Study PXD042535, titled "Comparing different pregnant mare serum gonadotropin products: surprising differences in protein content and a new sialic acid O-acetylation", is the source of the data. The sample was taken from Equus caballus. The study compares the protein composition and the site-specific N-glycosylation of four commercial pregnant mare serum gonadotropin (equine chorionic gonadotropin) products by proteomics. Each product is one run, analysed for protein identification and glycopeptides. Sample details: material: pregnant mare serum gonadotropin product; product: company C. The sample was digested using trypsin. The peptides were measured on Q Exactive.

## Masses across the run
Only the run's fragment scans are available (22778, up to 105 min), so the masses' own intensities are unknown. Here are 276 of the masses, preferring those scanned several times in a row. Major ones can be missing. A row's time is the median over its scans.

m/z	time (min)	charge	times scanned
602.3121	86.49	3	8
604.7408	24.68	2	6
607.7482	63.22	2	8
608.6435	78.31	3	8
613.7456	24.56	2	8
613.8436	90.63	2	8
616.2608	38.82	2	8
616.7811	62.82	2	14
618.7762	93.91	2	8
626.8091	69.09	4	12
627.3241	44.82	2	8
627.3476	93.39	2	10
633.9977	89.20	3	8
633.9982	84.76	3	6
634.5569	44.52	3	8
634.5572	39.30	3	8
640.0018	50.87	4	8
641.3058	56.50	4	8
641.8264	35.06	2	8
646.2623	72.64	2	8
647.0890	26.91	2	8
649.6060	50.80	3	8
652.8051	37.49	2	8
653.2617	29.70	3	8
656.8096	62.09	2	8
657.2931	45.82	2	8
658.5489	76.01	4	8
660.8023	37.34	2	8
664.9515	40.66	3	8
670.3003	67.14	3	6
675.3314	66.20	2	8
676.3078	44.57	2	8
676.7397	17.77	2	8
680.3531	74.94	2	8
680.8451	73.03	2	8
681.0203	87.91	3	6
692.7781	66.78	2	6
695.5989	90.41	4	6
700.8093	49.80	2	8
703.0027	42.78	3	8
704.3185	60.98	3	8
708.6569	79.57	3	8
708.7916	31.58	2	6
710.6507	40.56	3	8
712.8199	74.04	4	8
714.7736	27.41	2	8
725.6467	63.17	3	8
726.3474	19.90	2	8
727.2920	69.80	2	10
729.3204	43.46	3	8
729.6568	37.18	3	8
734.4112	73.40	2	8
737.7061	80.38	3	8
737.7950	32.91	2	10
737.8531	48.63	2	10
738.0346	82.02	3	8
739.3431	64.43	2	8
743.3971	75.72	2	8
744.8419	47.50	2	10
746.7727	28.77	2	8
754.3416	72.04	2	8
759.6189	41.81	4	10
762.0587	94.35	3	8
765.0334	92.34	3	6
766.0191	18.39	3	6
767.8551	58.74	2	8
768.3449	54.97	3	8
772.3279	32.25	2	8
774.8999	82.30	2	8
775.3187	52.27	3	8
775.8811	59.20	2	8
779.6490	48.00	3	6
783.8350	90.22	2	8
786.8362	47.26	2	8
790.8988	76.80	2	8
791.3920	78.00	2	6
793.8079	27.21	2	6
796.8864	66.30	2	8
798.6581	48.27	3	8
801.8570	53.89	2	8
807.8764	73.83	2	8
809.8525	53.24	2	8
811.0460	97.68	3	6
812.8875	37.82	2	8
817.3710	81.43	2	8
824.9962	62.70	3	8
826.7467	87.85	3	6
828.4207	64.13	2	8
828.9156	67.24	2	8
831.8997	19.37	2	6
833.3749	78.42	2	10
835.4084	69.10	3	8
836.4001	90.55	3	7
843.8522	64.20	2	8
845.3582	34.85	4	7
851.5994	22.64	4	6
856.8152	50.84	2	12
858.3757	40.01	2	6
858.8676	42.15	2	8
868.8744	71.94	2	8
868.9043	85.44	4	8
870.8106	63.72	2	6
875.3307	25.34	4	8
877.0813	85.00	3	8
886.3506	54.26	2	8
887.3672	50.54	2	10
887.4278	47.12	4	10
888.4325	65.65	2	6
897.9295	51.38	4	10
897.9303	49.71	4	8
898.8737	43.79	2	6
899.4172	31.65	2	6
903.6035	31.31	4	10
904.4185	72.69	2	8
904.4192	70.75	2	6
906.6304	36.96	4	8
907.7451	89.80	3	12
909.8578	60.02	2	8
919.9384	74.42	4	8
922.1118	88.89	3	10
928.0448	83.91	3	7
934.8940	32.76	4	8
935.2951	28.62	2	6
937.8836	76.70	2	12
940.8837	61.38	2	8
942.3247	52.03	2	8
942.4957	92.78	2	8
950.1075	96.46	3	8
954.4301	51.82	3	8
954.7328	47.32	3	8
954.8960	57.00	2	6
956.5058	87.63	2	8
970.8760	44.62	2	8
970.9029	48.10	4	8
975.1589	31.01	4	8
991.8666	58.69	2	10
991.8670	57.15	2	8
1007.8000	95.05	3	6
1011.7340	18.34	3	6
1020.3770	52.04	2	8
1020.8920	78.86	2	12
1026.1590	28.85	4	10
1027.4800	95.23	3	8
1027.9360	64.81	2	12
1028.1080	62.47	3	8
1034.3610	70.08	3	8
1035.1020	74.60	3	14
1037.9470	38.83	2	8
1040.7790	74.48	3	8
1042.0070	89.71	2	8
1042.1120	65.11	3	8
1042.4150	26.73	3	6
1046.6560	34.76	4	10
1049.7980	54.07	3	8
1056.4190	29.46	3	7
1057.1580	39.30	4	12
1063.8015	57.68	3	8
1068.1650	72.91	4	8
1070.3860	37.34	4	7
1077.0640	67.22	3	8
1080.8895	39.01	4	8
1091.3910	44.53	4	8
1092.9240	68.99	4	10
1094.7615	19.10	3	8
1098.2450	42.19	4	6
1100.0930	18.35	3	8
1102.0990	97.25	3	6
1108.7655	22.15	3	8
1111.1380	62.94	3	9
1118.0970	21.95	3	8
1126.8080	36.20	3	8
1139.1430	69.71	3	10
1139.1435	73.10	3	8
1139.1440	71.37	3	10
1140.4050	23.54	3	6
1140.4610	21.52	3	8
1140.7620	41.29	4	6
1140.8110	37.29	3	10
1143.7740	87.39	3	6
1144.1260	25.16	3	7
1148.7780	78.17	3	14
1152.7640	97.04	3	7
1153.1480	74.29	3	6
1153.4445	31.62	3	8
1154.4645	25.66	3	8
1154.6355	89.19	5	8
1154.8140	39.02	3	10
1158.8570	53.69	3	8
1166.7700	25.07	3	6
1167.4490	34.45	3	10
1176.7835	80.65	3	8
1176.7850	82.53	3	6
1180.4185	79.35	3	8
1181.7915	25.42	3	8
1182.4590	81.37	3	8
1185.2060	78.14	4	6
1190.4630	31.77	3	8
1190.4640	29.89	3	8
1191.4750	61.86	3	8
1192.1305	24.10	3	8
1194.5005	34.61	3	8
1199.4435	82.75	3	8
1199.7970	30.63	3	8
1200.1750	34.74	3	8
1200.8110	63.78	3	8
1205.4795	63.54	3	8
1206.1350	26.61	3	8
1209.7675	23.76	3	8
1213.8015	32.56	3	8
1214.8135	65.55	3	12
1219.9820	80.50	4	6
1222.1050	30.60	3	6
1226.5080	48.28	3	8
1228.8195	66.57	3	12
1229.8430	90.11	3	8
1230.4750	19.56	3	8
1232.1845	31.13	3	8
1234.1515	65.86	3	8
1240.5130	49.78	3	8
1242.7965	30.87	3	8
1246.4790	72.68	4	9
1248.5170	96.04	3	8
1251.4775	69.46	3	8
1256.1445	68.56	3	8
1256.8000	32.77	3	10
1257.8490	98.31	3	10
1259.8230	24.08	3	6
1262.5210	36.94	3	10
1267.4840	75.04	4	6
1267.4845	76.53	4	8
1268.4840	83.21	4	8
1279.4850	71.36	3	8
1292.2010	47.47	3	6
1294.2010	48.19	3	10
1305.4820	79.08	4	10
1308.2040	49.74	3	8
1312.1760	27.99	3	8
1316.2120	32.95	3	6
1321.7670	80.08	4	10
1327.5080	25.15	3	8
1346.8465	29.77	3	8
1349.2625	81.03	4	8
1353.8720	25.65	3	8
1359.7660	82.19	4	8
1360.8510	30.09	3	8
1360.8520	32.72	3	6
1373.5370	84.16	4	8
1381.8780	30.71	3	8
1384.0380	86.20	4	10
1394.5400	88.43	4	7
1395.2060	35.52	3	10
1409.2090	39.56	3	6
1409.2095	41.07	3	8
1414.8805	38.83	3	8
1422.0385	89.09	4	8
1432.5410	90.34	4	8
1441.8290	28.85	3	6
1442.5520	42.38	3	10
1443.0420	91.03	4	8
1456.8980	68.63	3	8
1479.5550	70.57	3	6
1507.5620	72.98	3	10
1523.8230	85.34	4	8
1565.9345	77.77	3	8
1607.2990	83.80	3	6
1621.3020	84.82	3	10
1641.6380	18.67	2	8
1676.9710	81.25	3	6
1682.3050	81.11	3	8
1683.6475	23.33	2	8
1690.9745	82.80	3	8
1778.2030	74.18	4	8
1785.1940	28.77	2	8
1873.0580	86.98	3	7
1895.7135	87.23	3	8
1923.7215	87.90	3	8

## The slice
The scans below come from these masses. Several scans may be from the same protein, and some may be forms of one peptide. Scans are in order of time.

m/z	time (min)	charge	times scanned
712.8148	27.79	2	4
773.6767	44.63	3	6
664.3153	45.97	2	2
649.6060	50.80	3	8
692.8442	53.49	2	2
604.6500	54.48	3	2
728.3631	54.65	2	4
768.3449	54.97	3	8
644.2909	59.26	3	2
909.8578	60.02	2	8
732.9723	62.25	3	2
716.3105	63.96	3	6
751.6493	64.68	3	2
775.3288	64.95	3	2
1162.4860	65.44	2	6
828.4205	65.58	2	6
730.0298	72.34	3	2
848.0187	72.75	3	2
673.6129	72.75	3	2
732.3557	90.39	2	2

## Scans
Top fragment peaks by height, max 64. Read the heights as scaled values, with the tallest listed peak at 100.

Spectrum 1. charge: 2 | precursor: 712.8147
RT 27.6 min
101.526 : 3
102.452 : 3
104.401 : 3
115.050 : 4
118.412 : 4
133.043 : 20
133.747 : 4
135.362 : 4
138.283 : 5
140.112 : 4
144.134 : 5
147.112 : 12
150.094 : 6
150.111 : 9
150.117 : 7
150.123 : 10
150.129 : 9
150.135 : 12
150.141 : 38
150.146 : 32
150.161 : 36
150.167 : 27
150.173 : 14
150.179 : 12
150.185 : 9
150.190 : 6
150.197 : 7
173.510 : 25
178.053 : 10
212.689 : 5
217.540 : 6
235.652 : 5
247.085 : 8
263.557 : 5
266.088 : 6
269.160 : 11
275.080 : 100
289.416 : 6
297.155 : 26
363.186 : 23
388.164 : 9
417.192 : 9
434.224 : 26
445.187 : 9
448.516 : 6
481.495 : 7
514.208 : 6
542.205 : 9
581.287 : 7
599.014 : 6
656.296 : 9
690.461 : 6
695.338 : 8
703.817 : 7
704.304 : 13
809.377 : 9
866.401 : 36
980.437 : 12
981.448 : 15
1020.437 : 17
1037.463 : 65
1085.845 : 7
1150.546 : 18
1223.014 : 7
Proposed peptide: GGC[Carbamidomethyl]LGNGNNFASEK [almost certain]
Explained peaks: 275.08: b3, 1037.46: y10, 866.40: y8, 434.22: y4, 363.19: y3, 133.04: immonium C(cam), 1150.55: y11, 1020.44: y10-NH3, 981.45: y9 M+1, 704.30: precursor-NH3++, 980.44: y9, 147.11: y1, 445.19: b5, 809.38: y7, 542.21: b6-NH3, 417.19: y4-NH3, 388.16: b4, 247.09: a3, 695.34: y6, 581.29: y5, 115.05: b2

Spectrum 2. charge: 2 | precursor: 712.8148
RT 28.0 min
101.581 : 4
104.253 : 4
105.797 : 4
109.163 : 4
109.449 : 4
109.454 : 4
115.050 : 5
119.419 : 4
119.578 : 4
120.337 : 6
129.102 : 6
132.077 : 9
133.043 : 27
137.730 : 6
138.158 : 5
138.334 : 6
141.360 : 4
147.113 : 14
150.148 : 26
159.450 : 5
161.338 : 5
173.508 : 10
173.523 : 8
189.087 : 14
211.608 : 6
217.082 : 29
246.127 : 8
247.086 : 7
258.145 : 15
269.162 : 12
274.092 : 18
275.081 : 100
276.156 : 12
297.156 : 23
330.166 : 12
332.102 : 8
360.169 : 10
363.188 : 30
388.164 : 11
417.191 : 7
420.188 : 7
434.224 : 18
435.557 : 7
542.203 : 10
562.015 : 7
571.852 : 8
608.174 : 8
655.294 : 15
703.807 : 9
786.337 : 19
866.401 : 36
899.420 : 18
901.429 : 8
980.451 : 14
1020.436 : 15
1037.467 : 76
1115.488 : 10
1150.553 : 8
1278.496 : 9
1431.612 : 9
Same precursor as scan 1 and at about the same time. Recurring here: scan 1's b4, y1, y3, y4, y8, y9, y10 and y11.
Proposed peptide: GGC[Carbamidomethyl]LGNGNNFASEK [almost certain]
Explained peaks: 275.08: b3, 1037.47: y10, 866.40: y8, 363.19: y3, 217.08: int SE, 133.04: immonium C(cam), 434.22: y4, 258.15: y2-H2O, 1020.44: y10-NH3, 147.11: y1, 189.09: int SE-CO, 980.45: y9, 276.16: y2, 388.16: b4, 542.20: b6-NH3, 360.17: a4, 703.81: precursor-H2O++, 1150.55: y11, 420.19: int NFAS, 247.09: a3, 129.10: y1-H2O, 115.05: b2

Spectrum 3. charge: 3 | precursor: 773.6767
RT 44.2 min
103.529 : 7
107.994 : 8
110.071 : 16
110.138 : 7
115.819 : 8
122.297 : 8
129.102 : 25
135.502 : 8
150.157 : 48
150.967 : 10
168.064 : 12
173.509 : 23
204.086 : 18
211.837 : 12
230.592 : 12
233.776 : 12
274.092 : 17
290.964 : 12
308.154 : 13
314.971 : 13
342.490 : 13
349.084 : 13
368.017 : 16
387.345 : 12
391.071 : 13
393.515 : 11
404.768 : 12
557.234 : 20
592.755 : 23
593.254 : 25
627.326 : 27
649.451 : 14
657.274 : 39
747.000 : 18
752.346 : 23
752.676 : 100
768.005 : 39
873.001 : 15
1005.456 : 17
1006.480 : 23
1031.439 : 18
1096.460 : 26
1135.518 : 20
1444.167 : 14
Proposed peptide: KEDSC[Carbamidomethyl]QLDHAEGPC[Carbamidomethyl]LGM[Oxidation]ISR [about even]
Explained peaks: 768.01: precursor-NH3+++, 657.27: b11++, 593.25: b10++ M+1, 752.35: precursor-CH4SO+++, 1006.48: y9, 592.76: b10++, 557.23: b9++, 1135.52: y10, 1031.44: y18++, 110.07: immonium H

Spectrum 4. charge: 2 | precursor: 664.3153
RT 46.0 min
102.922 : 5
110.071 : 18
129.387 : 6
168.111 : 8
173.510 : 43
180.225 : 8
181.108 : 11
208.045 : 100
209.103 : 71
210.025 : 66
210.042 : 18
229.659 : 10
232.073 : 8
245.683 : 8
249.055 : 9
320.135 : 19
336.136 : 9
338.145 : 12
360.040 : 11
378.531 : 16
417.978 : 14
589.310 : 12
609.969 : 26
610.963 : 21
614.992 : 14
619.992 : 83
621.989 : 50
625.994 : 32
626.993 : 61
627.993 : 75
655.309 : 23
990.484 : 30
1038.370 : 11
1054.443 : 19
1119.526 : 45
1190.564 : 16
Proposed peptide: HAEGPC[Carbamidomethyl]LGMISR [highly likely]
Explained peaks: 209.10: b2, 1119.53: y10, 990.48: y9, 655.31: precursor-H2O++, 320.14: b3-H2O, 110.07: immonium H, 1190.56: y11, 338.15: b3, 181.11: a2

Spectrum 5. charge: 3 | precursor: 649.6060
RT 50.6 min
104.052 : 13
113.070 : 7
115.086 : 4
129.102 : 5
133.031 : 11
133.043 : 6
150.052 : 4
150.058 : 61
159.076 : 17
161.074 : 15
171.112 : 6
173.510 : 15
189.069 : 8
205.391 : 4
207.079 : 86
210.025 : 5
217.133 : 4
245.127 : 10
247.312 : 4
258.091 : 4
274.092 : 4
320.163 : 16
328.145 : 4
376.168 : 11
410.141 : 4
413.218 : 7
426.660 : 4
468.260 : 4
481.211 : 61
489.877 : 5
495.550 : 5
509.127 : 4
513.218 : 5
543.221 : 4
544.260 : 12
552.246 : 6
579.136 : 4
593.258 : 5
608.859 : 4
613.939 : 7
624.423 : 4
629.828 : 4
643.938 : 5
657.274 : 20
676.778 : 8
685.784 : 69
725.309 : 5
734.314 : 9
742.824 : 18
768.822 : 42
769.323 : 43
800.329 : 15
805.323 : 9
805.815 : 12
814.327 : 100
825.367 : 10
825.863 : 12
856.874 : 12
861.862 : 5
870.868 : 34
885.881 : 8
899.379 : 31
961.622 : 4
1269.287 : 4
Proposed peptide: KEDSC[Carbamidomethyl]QLDHAEGPC[Carbamidomethyl]LGM [highly likely]
Explained peaks: 814.33: b14++, 207.08: y2, 685.78: b12++, 150.06: y1, 870.87: b15++, 899.38: b16++, 657.27: b11++, 320.16: y3, 104.05: immonium M, 805.82: b14-NH3++, 734.31: b13++, 805.32: b14-H2O++, 189.07: y2-H2O, 676.78: b12-H2O++, 133.04: immonium C(cam), 171.11: int LG, 861.86: b15-H2O++, 725.31: b13-H2O++, 258.09: int PC[Carbamidomethyl]

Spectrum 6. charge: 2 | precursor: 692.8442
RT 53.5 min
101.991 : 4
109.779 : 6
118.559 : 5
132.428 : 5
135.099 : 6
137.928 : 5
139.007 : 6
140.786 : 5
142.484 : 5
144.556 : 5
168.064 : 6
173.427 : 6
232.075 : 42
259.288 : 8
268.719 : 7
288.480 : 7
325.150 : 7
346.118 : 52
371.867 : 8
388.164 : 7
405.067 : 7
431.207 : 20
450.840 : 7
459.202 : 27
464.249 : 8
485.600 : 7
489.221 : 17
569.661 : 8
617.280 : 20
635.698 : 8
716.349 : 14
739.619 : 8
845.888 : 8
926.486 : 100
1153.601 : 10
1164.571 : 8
Proposed peptide: AC[Carbamidomethyl]NLPIVQGPC[Carbamidomethyl]R [almost certain]
Explained peaks: 926.49: y8, 346.12: b3, 232.08: b2, 459.20: b4, 431.21: a4, 617.28: y5, 489.22: y4, 716.35: y6, 388.16: int C[Carbamidomethyl]NL

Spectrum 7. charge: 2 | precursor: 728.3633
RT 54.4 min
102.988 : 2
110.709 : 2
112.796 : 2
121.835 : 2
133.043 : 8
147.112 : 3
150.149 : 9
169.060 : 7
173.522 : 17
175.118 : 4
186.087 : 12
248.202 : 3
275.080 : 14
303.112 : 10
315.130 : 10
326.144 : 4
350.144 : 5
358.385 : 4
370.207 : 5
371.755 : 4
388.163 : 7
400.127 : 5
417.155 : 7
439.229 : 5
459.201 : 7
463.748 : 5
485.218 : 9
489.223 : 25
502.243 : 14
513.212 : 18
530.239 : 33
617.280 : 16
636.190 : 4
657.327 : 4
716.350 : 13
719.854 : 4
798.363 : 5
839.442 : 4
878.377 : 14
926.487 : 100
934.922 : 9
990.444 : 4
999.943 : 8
Compared with scan 6, the neutral mass is about 71.04 Da heavier. Shared peaks include scan 6's y4, y5, y6 and y8. Moved by the same mass: scan 6's b2 to 303.11 (b3 here), b3 to 417.16 (b4 here), b4 to 530.24 (b5 here).
Proposed peptide: AAC[Carbamidomethyl]NLPIVQGPC[Carbamidomethyl]R [almost certain]
Explained peaks: 926.49: y8, 530.24: b5, 489.22: y4, 513.21: b5-NH3, 617.28: y5, 502.24: a5, 275.08: int C[Carbamidomethyl]N, 716.35: y6, 186.09: int QG, 303.11: b3, 485.22: int C[Carbamidomethyl]NLP, 133.04: immonium C(cam), 388.16: int C[Carbamidomethyl]NL, 459.20: int AC[Carbamidomethyl]NL, 417.16: b4, 463.75: y8++, 400.13: b4-NH3, 175.12: y1, 657.33: y11++, 719.85: precursor-NH3++, 839.44: b8

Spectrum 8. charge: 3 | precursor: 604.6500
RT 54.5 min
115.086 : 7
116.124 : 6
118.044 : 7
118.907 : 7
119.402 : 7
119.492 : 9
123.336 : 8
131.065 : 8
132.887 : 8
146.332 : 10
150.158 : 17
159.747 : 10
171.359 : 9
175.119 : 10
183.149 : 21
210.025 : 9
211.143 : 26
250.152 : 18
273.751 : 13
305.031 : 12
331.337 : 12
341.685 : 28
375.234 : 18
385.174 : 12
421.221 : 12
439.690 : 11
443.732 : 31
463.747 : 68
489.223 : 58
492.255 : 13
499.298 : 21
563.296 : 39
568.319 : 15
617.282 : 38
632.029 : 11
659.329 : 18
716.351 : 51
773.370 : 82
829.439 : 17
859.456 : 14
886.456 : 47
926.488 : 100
Relative to scan 7, this peptide measures about 356.22 Da heavier. Recurring here: scan 7's y1, y4, y5, y6, y8 and y8++. Shifted by that mass: scan 7's b3 to 659.33 (b6 here), b4 to 773.37 (b7 here), b5 to 886.46 (b8 here).
Proposed peptide: RTVAAC[Carbamidomethyl]NLPIVQGPC[Carbamidomethyl]R [almost certain]
Explained peaks: 926.49: y8, 773.37: b7, 463.75: y8++, 489.22: y4, 716.35: y6, 886.46: b8, 617.28: y5, 443.73: b8++, 211.14: int LP, 499.30: b5, 183.15: int LP-CO, 250.15: b5++, 659.33: b6, 829.44: y7, 492.26: b9++, 175.12: y1

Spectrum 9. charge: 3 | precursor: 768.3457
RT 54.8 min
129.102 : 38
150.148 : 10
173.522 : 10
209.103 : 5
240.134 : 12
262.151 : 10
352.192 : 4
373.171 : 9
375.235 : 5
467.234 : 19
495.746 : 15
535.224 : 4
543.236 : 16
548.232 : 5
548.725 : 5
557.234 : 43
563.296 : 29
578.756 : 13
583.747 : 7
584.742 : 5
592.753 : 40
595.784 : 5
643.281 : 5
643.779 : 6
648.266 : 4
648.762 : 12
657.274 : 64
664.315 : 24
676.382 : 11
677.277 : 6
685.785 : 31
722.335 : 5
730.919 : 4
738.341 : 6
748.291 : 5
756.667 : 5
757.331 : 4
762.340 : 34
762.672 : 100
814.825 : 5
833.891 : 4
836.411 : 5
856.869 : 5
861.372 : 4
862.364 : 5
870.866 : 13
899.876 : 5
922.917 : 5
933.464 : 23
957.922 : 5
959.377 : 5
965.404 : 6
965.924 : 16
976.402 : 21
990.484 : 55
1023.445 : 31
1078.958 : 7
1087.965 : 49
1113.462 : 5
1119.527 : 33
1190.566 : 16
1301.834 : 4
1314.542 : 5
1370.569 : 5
Relative to scan 5, this peptide measures about 356.22 Da heavier. Recurring here: scan 5's b11++, b12++ and b15++. Shifted by that mass: scan 5's y2 to 563.30 (y5 here), y3 to 676.38 (y6 here).
Proposed peptide: KEDSC[Carbamidomethyl]QLDHAEGPC[Carbamidomethyl]LGMISR [almost certain]
Explained peaks: 762.67: precursor-NH3+++, 657.27: b11++, 990.48: y9, 1087.97: y19++, 557.23: b9++, 592.75: b10++, 762.34: precursor-H2O+++, 1119.53: y10, 1023.45: y18++, 685.79: b12++, 563.30: y5, 664.32: y12++, 933.46: y8, 976.40: b8, 467.23: y8++, 1190.57: y11, 965.92: y17++, 495.75: y9++, 870.87: b15++, 648.76: b11-NH3++, 240.13: b2-H2O, 676.38: y6, 262.15: y2, 373.17: b3, 583.75: b10-H2O++, 1078.96: y19-H2O++, 677.28: b12-NH3++, 836.41: y7, 548.73: b9-NH3++, 1370.57: b12, 748.29: b6, 209.10: int HA, 595.78: y11++, 959.38: b8-NH3, 548.23: b9-H2O++, 1113.46: b9, 375.24: y3, 861.37: b7, 648.27: b11-H2O++, 833.89: y15-NH3++

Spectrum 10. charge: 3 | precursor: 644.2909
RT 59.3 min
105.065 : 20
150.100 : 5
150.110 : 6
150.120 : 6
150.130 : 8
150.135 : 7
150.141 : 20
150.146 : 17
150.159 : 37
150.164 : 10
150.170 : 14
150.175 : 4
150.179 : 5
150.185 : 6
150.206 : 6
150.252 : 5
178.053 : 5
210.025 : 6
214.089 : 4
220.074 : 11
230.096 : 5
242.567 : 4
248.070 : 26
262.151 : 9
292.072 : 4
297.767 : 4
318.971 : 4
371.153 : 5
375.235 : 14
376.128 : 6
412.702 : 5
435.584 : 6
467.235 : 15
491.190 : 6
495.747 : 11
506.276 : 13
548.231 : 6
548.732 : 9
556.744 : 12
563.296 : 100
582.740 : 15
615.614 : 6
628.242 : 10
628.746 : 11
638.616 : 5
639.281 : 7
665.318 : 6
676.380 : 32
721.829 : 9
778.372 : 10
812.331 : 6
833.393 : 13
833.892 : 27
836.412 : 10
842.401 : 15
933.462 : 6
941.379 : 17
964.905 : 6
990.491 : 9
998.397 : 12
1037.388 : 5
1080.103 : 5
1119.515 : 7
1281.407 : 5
Relative to scan 9, this peptide measures about 372.16 Da lighter. The peaks in common include that scan's y3, y5, y6, y7, y8, y8++, y9 and y9++. Shifted by that mass, divided by the ion's charge: that scan's b6 to 376.13 (b3 here), b9++ to 371.15 (b6++ here), b12 to 998.40 (b9 here).
Proposed peptide: SC[Carbamidomethyl]QLDHAEGPC[Carbamidomethyl]LGMISR [almost certain]
Explained peaks: 563.30: y5, 676.38: y6, 833.89: y15-NH3++, 248.07: b2, 941.38: b8, 467.24: y8++, 842.40: y15++, 375.24: y3, 833.39: y15-H2O++, 506.28: y4, 998.40: b9, 220.07: a2, 628.75: b11++ M+1, 495.75: y9++, 628.24: b11++, 778.37: y14++, 836.41: y7, 990.49: y9, 262.15: y2, 721.83: y13++, 491.19: b9-NH3++, 376.13: b3, 548.23: b10++, 933.46: y8, 812.33: b7, 638.62: precursor-NH3+++, 371.15: b6++

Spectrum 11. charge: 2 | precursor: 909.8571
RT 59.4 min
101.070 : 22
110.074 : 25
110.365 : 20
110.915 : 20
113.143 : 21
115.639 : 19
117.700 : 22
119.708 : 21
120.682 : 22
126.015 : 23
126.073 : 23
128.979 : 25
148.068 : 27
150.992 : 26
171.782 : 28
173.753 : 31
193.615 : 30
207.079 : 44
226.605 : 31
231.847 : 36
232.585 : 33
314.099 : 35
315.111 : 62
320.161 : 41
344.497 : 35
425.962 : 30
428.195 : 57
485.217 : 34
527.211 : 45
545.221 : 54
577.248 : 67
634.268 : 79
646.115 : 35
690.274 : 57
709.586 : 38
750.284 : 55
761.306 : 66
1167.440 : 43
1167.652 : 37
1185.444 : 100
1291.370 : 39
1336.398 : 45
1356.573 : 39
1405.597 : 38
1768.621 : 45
Against scan 5, the neutral mass is about 128.10 Da lighter. Recurring here: scan 5's y2 and y3. Shifted by that mass, divided by the ion's charge: scan 5's b14++ to 750.28 (b13++ here).
Proposed peptide: EDSC[Carbamidomethyl]QLDHAEGPC[Carbamidomethyl]LGM [more likely than not]
Explained peaks: 1185.44: b10, 634.27: y6, 577.25: y5, 315.11: int GPC[Carbamidomethyl], 428.20: int GPC[Carbamidomethyl]L, 750.28: b13++, 207.08: y2, 1167.44: b10-H2O, 320.16: y3, 314.10: b3-H2O, 110.07: immonium H, 101.07: immonium Q

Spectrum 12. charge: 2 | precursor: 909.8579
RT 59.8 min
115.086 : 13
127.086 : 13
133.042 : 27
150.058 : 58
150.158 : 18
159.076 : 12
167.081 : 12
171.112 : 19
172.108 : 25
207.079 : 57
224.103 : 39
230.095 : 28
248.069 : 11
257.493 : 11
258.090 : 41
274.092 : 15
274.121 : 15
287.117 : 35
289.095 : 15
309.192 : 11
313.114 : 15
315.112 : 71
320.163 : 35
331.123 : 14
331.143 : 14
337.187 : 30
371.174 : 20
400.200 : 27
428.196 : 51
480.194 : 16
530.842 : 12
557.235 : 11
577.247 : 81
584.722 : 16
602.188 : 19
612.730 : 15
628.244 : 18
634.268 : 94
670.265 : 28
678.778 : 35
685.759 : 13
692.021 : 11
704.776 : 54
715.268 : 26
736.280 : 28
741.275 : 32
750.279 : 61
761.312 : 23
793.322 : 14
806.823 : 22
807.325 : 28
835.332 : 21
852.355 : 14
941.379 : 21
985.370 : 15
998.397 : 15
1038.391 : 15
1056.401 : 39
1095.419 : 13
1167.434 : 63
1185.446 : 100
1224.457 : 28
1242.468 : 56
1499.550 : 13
Compared with scan 5, the neutral mass is about 128.09 Da lighter. Shared peaks include scan 5's y1, y2 and y3. Moved by the same mass, divided by the ion's charge: scan 5's b13++ to 670.27 (b12++ here), b14++ to 750.28 (b13++ here), b15++ to 806.82 (b14++ here), b16++ to 835.33 (b15++ here).
Proposed peptide: EDSC[Carbamidomethyl]QLDHAEGPC[Carbamidomethyl]LGM [almost certain]
Explained peaks: 1185.45: b10, 634.27: y6, 577.25: y5, 315.11: int GPC[Carbamidomethyl], 1167.43: b10-H2O, 750.28: b13++, 150.06: y1, 207.08: y2, 1242.47: b11, 428.20: int GPC[Carbamidomethyl]L, 258.09: int PC[Carbamidomethyl], 1056.40: b9, 320.16: y3, 741.28: b13-H2O++, 807.33: b14++ M+1, 670.27: b12++, 230.10: int PC[Carbamidomethyl]-CO, 1224.46: b11-H2O, 133.04: immonium C(cam), 715.27: b6-H2O, 806.82: b14++, 835.33: b15++, 371.17: int PC[Carbamidomethyl]L, 171.11: int LG, 602.19: b5-H2O, 480.19: y4, 274.12: int C[Carbamidomethyl]L, 289.10: int C[Carbamidomethyl]Q, 612.73: b11-H2O++, 1038.39: b9-H2O, 985.37: b8, 331.14: int C[Carbamidomethyl]LG, 1499.55: b13, 248.07: int SC[Carbamidomethyl]

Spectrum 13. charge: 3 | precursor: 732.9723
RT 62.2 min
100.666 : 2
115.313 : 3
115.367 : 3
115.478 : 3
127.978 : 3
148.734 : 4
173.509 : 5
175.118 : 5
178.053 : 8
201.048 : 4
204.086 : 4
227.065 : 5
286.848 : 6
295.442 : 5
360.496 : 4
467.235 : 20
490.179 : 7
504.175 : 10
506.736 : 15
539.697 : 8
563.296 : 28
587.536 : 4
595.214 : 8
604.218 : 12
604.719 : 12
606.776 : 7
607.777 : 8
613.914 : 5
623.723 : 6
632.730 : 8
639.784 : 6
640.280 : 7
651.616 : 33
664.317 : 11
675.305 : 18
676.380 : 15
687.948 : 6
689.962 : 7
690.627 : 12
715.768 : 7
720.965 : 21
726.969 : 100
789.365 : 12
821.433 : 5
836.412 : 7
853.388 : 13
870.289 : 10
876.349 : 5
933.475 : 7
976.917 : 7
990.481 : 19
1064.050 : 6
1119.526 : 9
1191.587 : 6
Compared with scan 9, this peptide measures about 106.12 Da lighter. Shared peaks include that scan's y5, y6, y7, y8, y8++, y9, y10 and y12++. Shifted by that mass, divided by the ion's charge: that scan's b8 to 870.29 (b7 here), b9++ to 504.18 (b8++ here), b10++ to 539.70 (b9++ here), b11++ to 604.22 (b10++ here), b12++ to 632.73 (b11++ here).
Proposed peptide: EDSC[Carbamidomethyl]QLDHAEGPC[Carbamidomethyl]LGMISR with a sodium ion in place of a proton (+21.982 Da) (unlocalised) [highly likely]
Explained peaks: 726.97: precursor-H2O+++, 651.62: y17+++, 563.30: y5, 467.24: y8++, 990.48: y9, 676.38: y6, 853.39: y15++, 789.37: y14++, 604.72: b10++ M+1, 604.22: b10++, 664.32: y12++, 504.18: b8++, 870.29: b7, 1119.53: y10, 539.70: b9++, 632.73: b11++, 595.21: b10-H2O++, 836.41: y7, 933.48: y8, 976.92: y17++, 689.96: y18+++, 623.72: b11-H2O++, 227.07: b2-H2O, 175.12: y1

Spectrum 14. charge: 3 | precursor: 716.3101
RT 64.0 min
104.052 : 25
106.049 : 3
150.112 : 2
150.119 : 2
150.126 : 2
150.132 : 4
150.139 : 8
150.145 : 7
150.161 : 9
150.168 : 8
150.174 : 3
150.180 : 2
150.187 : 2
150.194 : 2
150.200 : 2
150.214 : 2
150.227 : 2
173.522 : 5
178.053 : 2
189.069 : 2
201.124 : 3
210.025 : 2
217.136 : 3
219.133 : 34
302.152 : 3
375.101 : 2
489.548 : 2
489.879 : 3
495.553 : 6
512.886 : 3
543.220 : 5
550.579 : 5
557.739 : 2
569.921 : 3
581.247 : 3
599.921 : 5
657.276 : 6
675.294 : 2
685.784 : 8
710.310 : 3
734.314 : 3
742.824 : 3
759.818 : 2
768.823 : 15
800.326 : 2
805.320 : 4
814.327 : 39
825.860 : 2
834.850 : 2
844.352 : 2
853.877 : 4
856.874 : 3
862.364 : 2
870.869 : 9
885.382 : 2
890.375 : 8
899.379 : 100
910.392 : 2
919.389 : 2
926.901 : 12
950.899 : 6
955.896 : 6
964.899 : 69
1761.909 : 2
Relative to scan 9, this peptide measures about 156.11 Da lighter. Recurring here: scan 9's b11++, b12++ and b15++. Moved by the same mass: scan 9's y3 to 219.13 (y2 here).
Proposed peptide: KEDSC[Carbamidomethyl]QLDHAEGPC[Carbamidomethyl]LGMIS [almost certain]
Explained peaks: 899.38: b16++, 964.90: b17++, 814.33: b14++, 219.13: y2, 104.05: immonium M, 870.87: b15++, 685.78: b12++, 890.38: b16-H2O++, 657.28: b11++, 955.90: b17-H2O++, 805.32: b14-H2O++, 734.31: b13++, 201.12: y2-H2O, 106.05: y1, 302.15: int LGM, 710.31: precursor-H2O+++, 189.07: int GM

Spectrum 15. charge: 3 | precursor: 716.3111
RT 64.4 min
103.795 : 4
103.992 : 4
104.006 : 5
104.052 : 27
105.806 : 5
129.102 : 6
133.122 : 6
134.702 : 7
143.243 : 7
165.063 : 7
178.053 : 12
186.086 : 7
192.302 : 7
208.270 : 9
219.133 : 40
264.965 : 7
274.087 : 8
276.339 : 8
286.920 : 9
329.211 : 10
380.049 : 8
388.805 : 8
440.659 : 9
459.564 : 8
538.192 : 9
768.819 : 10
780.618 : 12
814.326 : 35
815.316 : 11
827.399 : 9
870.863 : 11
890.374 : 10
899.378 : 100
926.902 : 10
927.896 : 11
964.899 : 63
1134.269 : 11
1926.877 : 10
Same precursor as scan 14 and at about the same time. Recurring here: that scan's b14++, b15++, b16++, b17++ and y2.
Proposed peptide: KEDSC[Carbamidomethyl]QLDHAEGPC[Carbamidomethyl]LGMIS [about even]
Explained peaks: 899.38: b16++, 964.90: b17++, 219.13: y2, 814.33: b14++, 104.05: immonium M, 870.86: b15++, 890.37: b16-H2O++

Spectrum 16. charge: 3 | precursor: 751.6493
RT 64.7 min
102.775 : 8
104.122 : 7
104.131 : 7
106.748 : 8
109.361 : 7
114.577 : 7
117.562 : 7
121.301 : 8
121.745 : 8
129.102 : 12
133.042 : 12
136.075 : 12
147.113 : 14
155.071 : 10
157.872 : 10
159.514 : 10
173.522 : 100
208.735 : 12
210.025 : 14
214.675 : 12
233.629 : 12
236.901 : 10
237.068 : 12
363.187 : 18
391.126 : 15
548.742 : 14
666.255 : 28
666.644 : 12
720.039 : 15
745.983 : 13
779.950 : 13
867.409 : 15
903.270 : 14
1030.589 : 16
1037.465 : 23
Compared with scan 2, this peptide measures about 828.31 Da heavier. The peaks in common include that scan's y1, y3 and y10.
Proposed peptide: C[Carbamidomethyl]ETFQYGGC[Carbamidomethyl]LGNGNNFASEK [highly likely]
Explained peaks: 666.26: b5, 1037.47: y10, 363.19: y3, 391.13: b3, 147.11: y1, 136.08: immonium Y, 133.04: a1, 129.10: y1-H2O

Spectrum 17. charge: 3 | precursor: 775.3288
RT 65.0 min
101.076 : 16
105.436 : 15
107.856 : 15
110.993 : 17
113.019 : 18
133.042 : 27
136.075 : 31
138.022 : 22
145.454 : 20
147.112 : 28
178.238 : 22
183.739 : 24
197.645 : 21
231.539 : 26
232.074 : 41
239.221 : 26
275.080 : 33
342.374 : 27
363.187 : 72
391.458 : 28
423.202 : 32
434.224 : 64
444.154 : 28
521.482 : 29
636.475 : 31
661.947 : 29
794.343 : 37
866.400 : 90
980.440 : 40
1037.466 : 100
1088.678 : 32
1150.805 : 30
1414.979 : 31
Compared with scan 16, the neutral mass is about 71.04 Da heavier. Shared peaks include that scan's y1, y3 and y10.
Proposed peptide: AC[Carbamidomethyl]ETFQYGGC[Carbamidomethyl]LGNGNNFASEK [highly likely]
Explained peaks: 1037.47: y10, 866.40: y8, 363.19: y3, 434.22: y4, 232.07: b2, 980.44: y9, 794.34: y15++, 275.08: int GGC[Carbamidomethyl], 136.08: immonium Y, 444.15: b4-H2O, 147.11: y1, 133.04: immonium C(cam)

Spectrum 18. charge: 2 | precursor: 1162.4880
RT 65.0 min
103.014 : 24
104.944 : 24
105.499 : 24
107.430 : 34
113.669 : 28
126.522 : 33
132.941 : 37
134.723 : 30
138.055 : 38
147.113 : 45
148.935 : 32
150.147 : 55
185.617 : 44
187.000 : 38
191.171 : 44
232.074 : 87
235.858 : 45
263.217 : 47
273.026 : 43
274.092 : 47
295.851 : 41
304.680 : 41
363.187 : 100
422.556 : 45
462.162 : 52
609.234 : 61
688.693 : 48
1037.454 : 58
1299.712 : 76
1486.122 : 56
The same neutral mass as scan 17, at another charge and at about the same time. Shared peaks include that scan's b2, y1, y3 and y10.
Proposed peptide: AC[Carbamidomethyl]ETFQYGGC[Carbamidomethyl]LGNGNNFASEK [highly likely]
Explained peaks: 363.19: y3, 232.07: b2, 609.23: b5, 1037.45: y10, 462.16: b4, 147.11: y1

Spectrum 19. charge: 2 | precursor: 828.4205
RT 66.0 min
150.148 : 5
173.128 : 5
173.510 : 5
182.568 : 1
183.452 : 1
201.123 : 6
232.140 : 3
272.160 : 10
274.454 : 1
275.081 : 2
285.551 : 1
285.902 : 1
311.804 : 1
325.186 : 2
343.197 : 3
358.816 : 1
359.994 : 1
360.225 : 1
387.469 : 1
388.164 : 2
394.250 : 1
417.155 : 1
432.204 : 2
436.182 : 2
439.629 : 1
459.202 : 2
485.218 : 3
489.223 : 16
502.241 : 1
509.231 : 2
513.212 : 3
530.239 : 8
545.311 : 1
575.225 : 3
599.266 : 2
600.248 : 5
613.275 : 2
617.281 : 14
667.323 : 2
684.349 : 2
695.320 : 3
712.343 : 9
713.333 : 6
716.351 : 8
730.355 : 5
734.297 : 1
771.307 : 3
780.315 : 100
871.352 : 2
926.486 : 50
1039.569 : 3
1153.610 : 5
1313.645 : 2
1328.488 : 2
Against scan 8, the neutral mass is about 156.10 Da lighter. Recurring here: that scan's y4, y6 and y8. Moved by the same mass: scan 8's b5 to 343.20 (b4 here), b8 to 730.36 (b7 here).
Proposed peptide: TVAAC[Carbamidomethyl]NLPIVQGPC[Carbamidomethyl]R [almost certain]
Explained peaks: 926.49: y8, 489.22: y4, 272.16: b3, 712.34: b7-H2O, 716.35: y6, 201.12: b2, 713.33: b7-NH3, 173.13: a2, 730.36: b7, 600.25: b6-NH3, 1153.61: y10, 485.22: b5-H2O, 343.20: b4, 1039.57: b10, 388.16: int C[Carbamidomethyl]NL, 459.20: int AC[Carbamidomethyl]NL, 275.08: int C[Carbamidomethyl]N, 432.20: y3, 1313.65: y11, 599.27: b6-H2O, 325.19: b4-H2O, 417.16: int AAC[Carbamidomethyl]N

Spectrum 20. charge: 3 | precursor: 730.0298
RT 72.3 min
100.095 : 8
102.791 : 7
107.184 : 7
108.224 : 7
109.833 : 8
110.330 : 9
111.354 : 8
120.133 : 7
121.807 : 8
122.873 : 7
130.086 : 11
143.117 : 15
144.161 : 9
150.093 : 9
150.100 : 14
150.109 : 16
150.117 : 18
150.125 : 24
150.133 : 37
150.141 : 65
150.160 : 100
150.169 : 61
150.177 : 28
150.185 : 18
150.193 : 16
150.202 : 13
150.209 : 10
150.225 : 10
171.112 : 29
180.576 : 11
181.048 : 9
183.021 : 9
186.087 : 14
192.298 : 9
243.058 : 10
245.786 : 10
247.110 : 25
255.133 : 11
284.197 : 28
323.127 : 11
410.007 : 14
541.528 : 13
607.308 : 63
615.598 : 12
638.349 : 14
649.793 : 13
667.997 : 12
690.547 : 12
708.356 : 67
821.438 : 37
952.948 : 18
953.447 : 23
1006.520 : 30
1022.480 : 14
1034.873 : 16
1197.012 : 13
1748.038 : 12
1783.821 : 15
Proposed peptide: AVLPQEEEGSAAGQLTPEFSK [highly likely]
Explained peaks: 708.36: y6, 607.31: y5, 821.44: y7, 1006.52: y9, 171.11: b2, 284.20: b3, 953.45: b9, 952.95: y18++, 143.12: a2, 1022.48: b10-H2O, 638.35: b6, 130.09: y1-NH3

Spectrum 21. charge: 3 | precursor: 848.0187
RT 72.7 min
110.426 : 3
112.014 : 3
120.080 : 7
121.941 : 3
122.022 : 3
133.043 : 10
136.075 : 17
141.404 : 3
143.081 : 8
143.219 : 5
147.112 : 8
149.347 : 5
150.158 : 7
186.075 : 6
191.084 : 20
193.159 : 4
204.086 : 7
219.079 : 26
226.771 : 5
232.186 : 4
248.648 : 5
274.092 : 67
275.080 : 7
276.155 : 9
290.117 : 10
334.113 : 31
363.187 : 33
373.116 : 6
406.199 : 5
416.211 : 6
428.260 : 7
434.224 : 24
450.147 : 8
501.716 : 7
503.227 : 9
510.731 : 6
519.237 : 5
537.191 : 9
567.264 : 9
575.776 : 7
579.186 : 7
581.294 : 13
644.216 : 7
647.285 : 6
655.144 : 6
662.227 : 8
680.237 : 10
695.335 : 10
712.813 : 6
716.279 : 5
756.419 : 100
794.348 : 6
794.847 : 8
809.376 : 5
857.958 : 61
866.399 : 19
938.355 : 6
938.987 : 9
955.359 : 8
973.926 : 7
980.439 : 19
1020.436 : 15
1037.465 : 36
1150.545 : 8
Relative to scan 17, this peptide measures about 218.07 Da heavier. Shared peaks include that scan's y1, y3, y4, y8, y9, y10 and y15++. Moved by the same mass: that scan's b2 to 450.15 (b4 here).
Proposed peptide: SMAC[Carbamidomethyl]ETFQYGGC[Carbamidomethyl]LGNGNNFASEK [almost certain]
Explained peaks: 1037.47: y10, 363.19: y3, 219.08: b2, 434.22: y4, 191.08: a2, 980.44: y9, 866.40: y8, 136.08: immonium Y, 1020.44: y10-NH3, 581.29: y5, 680.24: b6, 133.04: immonium C(cam), 695.34: y6, 290.12: b3, 276.16: y2, 567.26: y11-NH3++, 662.23: b6-H2O, 955.36: b8, 794.85: y15++ M+1, 450.15: b4, 147.11: y1, 1150.55: y11, 575.78: y11++, 275.08: int GGC[Carbamidomethyl], 120.08: immonium F, 973.93: y18-NH3++, 579.19: b5, 647.29: y12-NH3++, 712.81: y14++, 416.21: y4-H2O, 794.35: y15++, 809.38: y7, 519.24: y10++

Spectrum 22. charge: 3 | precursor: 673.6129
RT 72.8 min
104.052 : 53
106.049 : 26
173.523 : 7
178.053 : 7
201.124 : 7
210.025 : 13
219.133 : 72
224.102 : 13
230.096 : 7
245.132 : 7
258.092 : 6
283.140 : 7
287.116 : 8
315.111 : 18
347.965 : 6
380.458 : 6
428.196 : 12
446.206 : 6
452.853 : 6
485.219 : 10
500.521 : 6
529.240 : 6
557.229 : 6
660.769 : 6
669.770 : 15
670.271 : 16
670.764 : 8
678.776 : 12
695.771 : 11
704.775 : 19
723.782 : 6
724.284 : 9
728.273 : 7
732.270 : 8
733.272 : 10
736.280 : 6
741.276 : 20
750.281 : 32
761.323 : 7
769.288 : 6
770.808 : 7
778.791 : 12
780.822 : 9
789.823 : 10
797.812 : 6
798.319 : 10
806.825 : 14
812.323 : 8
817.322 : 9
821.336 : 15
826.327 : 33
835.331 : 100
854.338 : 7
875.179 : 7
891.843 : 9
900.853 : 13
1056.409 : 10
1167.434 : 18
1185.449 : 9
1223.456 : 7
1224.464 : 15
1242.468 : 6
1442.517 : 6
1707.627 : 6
Compared with scan 14, this peptide measures about 128.09 Da lighter. Shared peaks include that scan's y1 and y2. Shifted by that mass, divided by the ion's charge: scan 14's b13++ to 670.27 (b12++ here), b14++ to 750.28 (b13++ here), b15++ to 806.83 (b14++ here), b16++ to 835.33 (b15++ here), b17++ to 900.85 (b16++ here).
Proposed peptide: EDSC[Carbamidomethyl]QLDHAEGPC[Carbamidomethyl]LGMIS [almost certain]
Explained peaks: 835.33: b15++, 219.13: y2, 104.05: immonium M, 826.33: b15-H2O++, 750.28: b13++, 106.05: y1, 741.28: b13-H2O++, 1167.43: b10-H2O, 315.11: int GPC[Carbamidomethyl], 670.27: b12++, 1224.46: b11-H2O, 806.83: b14++, 900.85: b16++, 428.20: int GPC[Carbamidomethyl]L, 798.32: b14-NH3++, 1056.41: b9, 733.27: b6, 891.84: b16-H2O++, 1185.45: b10, 201.12: y2-H2O, 245.13: int MI, 230.10: int PC[Carbamidomethyl]-CO, 797.81: b14-H2O++, 258.09: int PC[Carbamidomethyl], 1242.47: b11

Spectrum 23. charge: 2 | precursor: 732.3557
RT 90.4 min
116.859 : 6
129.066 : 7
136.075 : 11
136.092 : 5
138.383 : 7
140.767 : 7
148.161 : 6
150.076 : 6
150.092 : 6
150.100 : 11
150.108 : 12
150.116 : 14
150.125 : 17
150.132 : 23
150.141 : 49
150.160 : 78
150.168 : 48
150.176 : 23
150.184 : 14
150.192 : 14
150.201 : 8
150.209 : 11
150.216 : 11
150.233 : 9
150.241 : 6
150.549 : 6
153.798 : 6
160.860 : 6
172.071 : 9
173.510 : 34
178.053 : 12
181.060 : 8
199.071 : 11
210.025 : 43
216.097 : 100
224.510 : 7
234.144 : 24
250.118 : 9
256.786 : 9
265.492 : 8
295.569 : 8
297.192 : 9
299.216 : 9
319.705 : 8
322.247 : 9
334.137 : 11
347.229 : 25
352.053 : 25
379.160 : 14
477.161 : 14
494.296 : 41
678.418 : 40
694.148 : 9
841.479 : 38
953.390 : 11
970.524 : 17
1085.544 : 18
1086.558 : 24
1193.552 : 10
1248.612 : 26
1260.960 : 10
Proposed peptide: TNYDEYAIFLSK [almost certain]
Explained peaks: 216.10: b2, 494.30: y4, 678.42: y6, 841.48: y7, 1248.61: y10, 347.23: y3, 234.14: y2, 1085.54: y9, 970.52: y8, 477.16: b4-NH3, 379.16: b3, 136.08: immonium Y, 199.07: b2-NH3, 953.39: b8-NH3

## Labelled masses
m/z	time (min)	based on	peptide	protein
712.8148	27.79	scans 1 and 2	GGC[Carbamidomethyl]LGNGNNFASEK	AMBP
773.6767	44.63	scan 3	KEDSC[Carbamidomethyl]QLDHAEGPC[Carbamidomethyl]LGM[Oxidation]ISR (uncertain)	AMBP, if the peptide is right
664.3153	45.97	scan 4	HAEGPC[Carbamidomethyl]LGMISR	AMBP
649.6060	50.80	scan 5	KEDSC[Carbamidomethyl]QLDHAEGPC[Carbamidomethyl]LGM	AMBP
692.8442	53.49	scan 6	AC[Carbamidomethyl]NLPIVQGPC[Carbamidomethyl]R	AMBP
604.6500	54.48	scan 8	RTVAAC[Carbamidomethyl]NLPIVQGPC[Carbamidomethyl]R	AMBP
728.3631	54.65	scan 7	AAC[Carbamidomethyl]NLPIVQGPC[Carbamidomethyl]R	AMBP
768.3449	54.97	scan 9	KEDSC[Carbamidomethyl]QLDHAEGPC[Carbamidomethyl]LGMISR	AMBP
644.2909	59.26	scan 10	SC[Carbamidomethyl]QLDHAEGPC[Carbamidomethyl]LGMISR	AMBP
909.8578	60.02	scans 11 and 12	EDSC[Carbamidomethyl]QLDHAEGPC[Carbamidomethyl]LGM	AMBP
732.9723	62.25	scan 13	EDSC[Carbamidomethyl]QLDHAEGPC[Carbamidomethyl]LGMISR plus a sodium ion in place of a proton (+21.982 Da), site not determined	AMBP
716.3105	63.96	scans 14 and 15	KEDSC[Carbamidomethyl]QLDHAEGPC[Carbamidomethyl]LGMIS	AMBP
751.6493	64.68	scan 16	C[Carbamidomethyl]ETFQYGGC[Carbamidomethyl]LGNGNNFASEK	AMBP
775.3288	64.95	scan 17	AC[Carbamidomethyl]ETFQYGGC[Carbamidomethyl]LGNGNNFASEK	AMBP
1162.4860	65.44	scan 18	AC[Carbamidomethyl]ETFQYGGC[Carbamidomethyl]LGNGNNFASEK	AMBP
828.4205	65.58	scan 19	TVAAC[Carbamidomethyl]NLPIVQGPC[Carbamidomethyl]R	AMBP
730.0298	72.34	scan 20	AVLPQEEEGSAAGQLTPEFSK	AMBP
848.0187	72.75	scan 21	SMAC[Carbamidomethyl]ETFQYGGC[Carbamidomethyl]LGNGNNFASEK	AMBP
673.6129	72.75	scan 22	EDSC[Carbamidomethyl]QLDHAEGPC[Carbamidomethyl]LGMIS	AMBP
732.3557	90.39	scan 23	TNYDEYAIFLSK	AMBP

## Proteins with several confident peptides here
- Scans 1, 2, 4, 5, 6, 7, 8, 9, 10, 12, 13, 14, 16, 17, 18, 19, 20, 21, 22 and 23: 18 peptides of Protein AMBP (AMBP, A0A5F5PEG5). These scans cover residues 125-136, 206-246, 253-275 and 282-297 of its 352 residues. Scans 3, 11 and 15 may belong here too.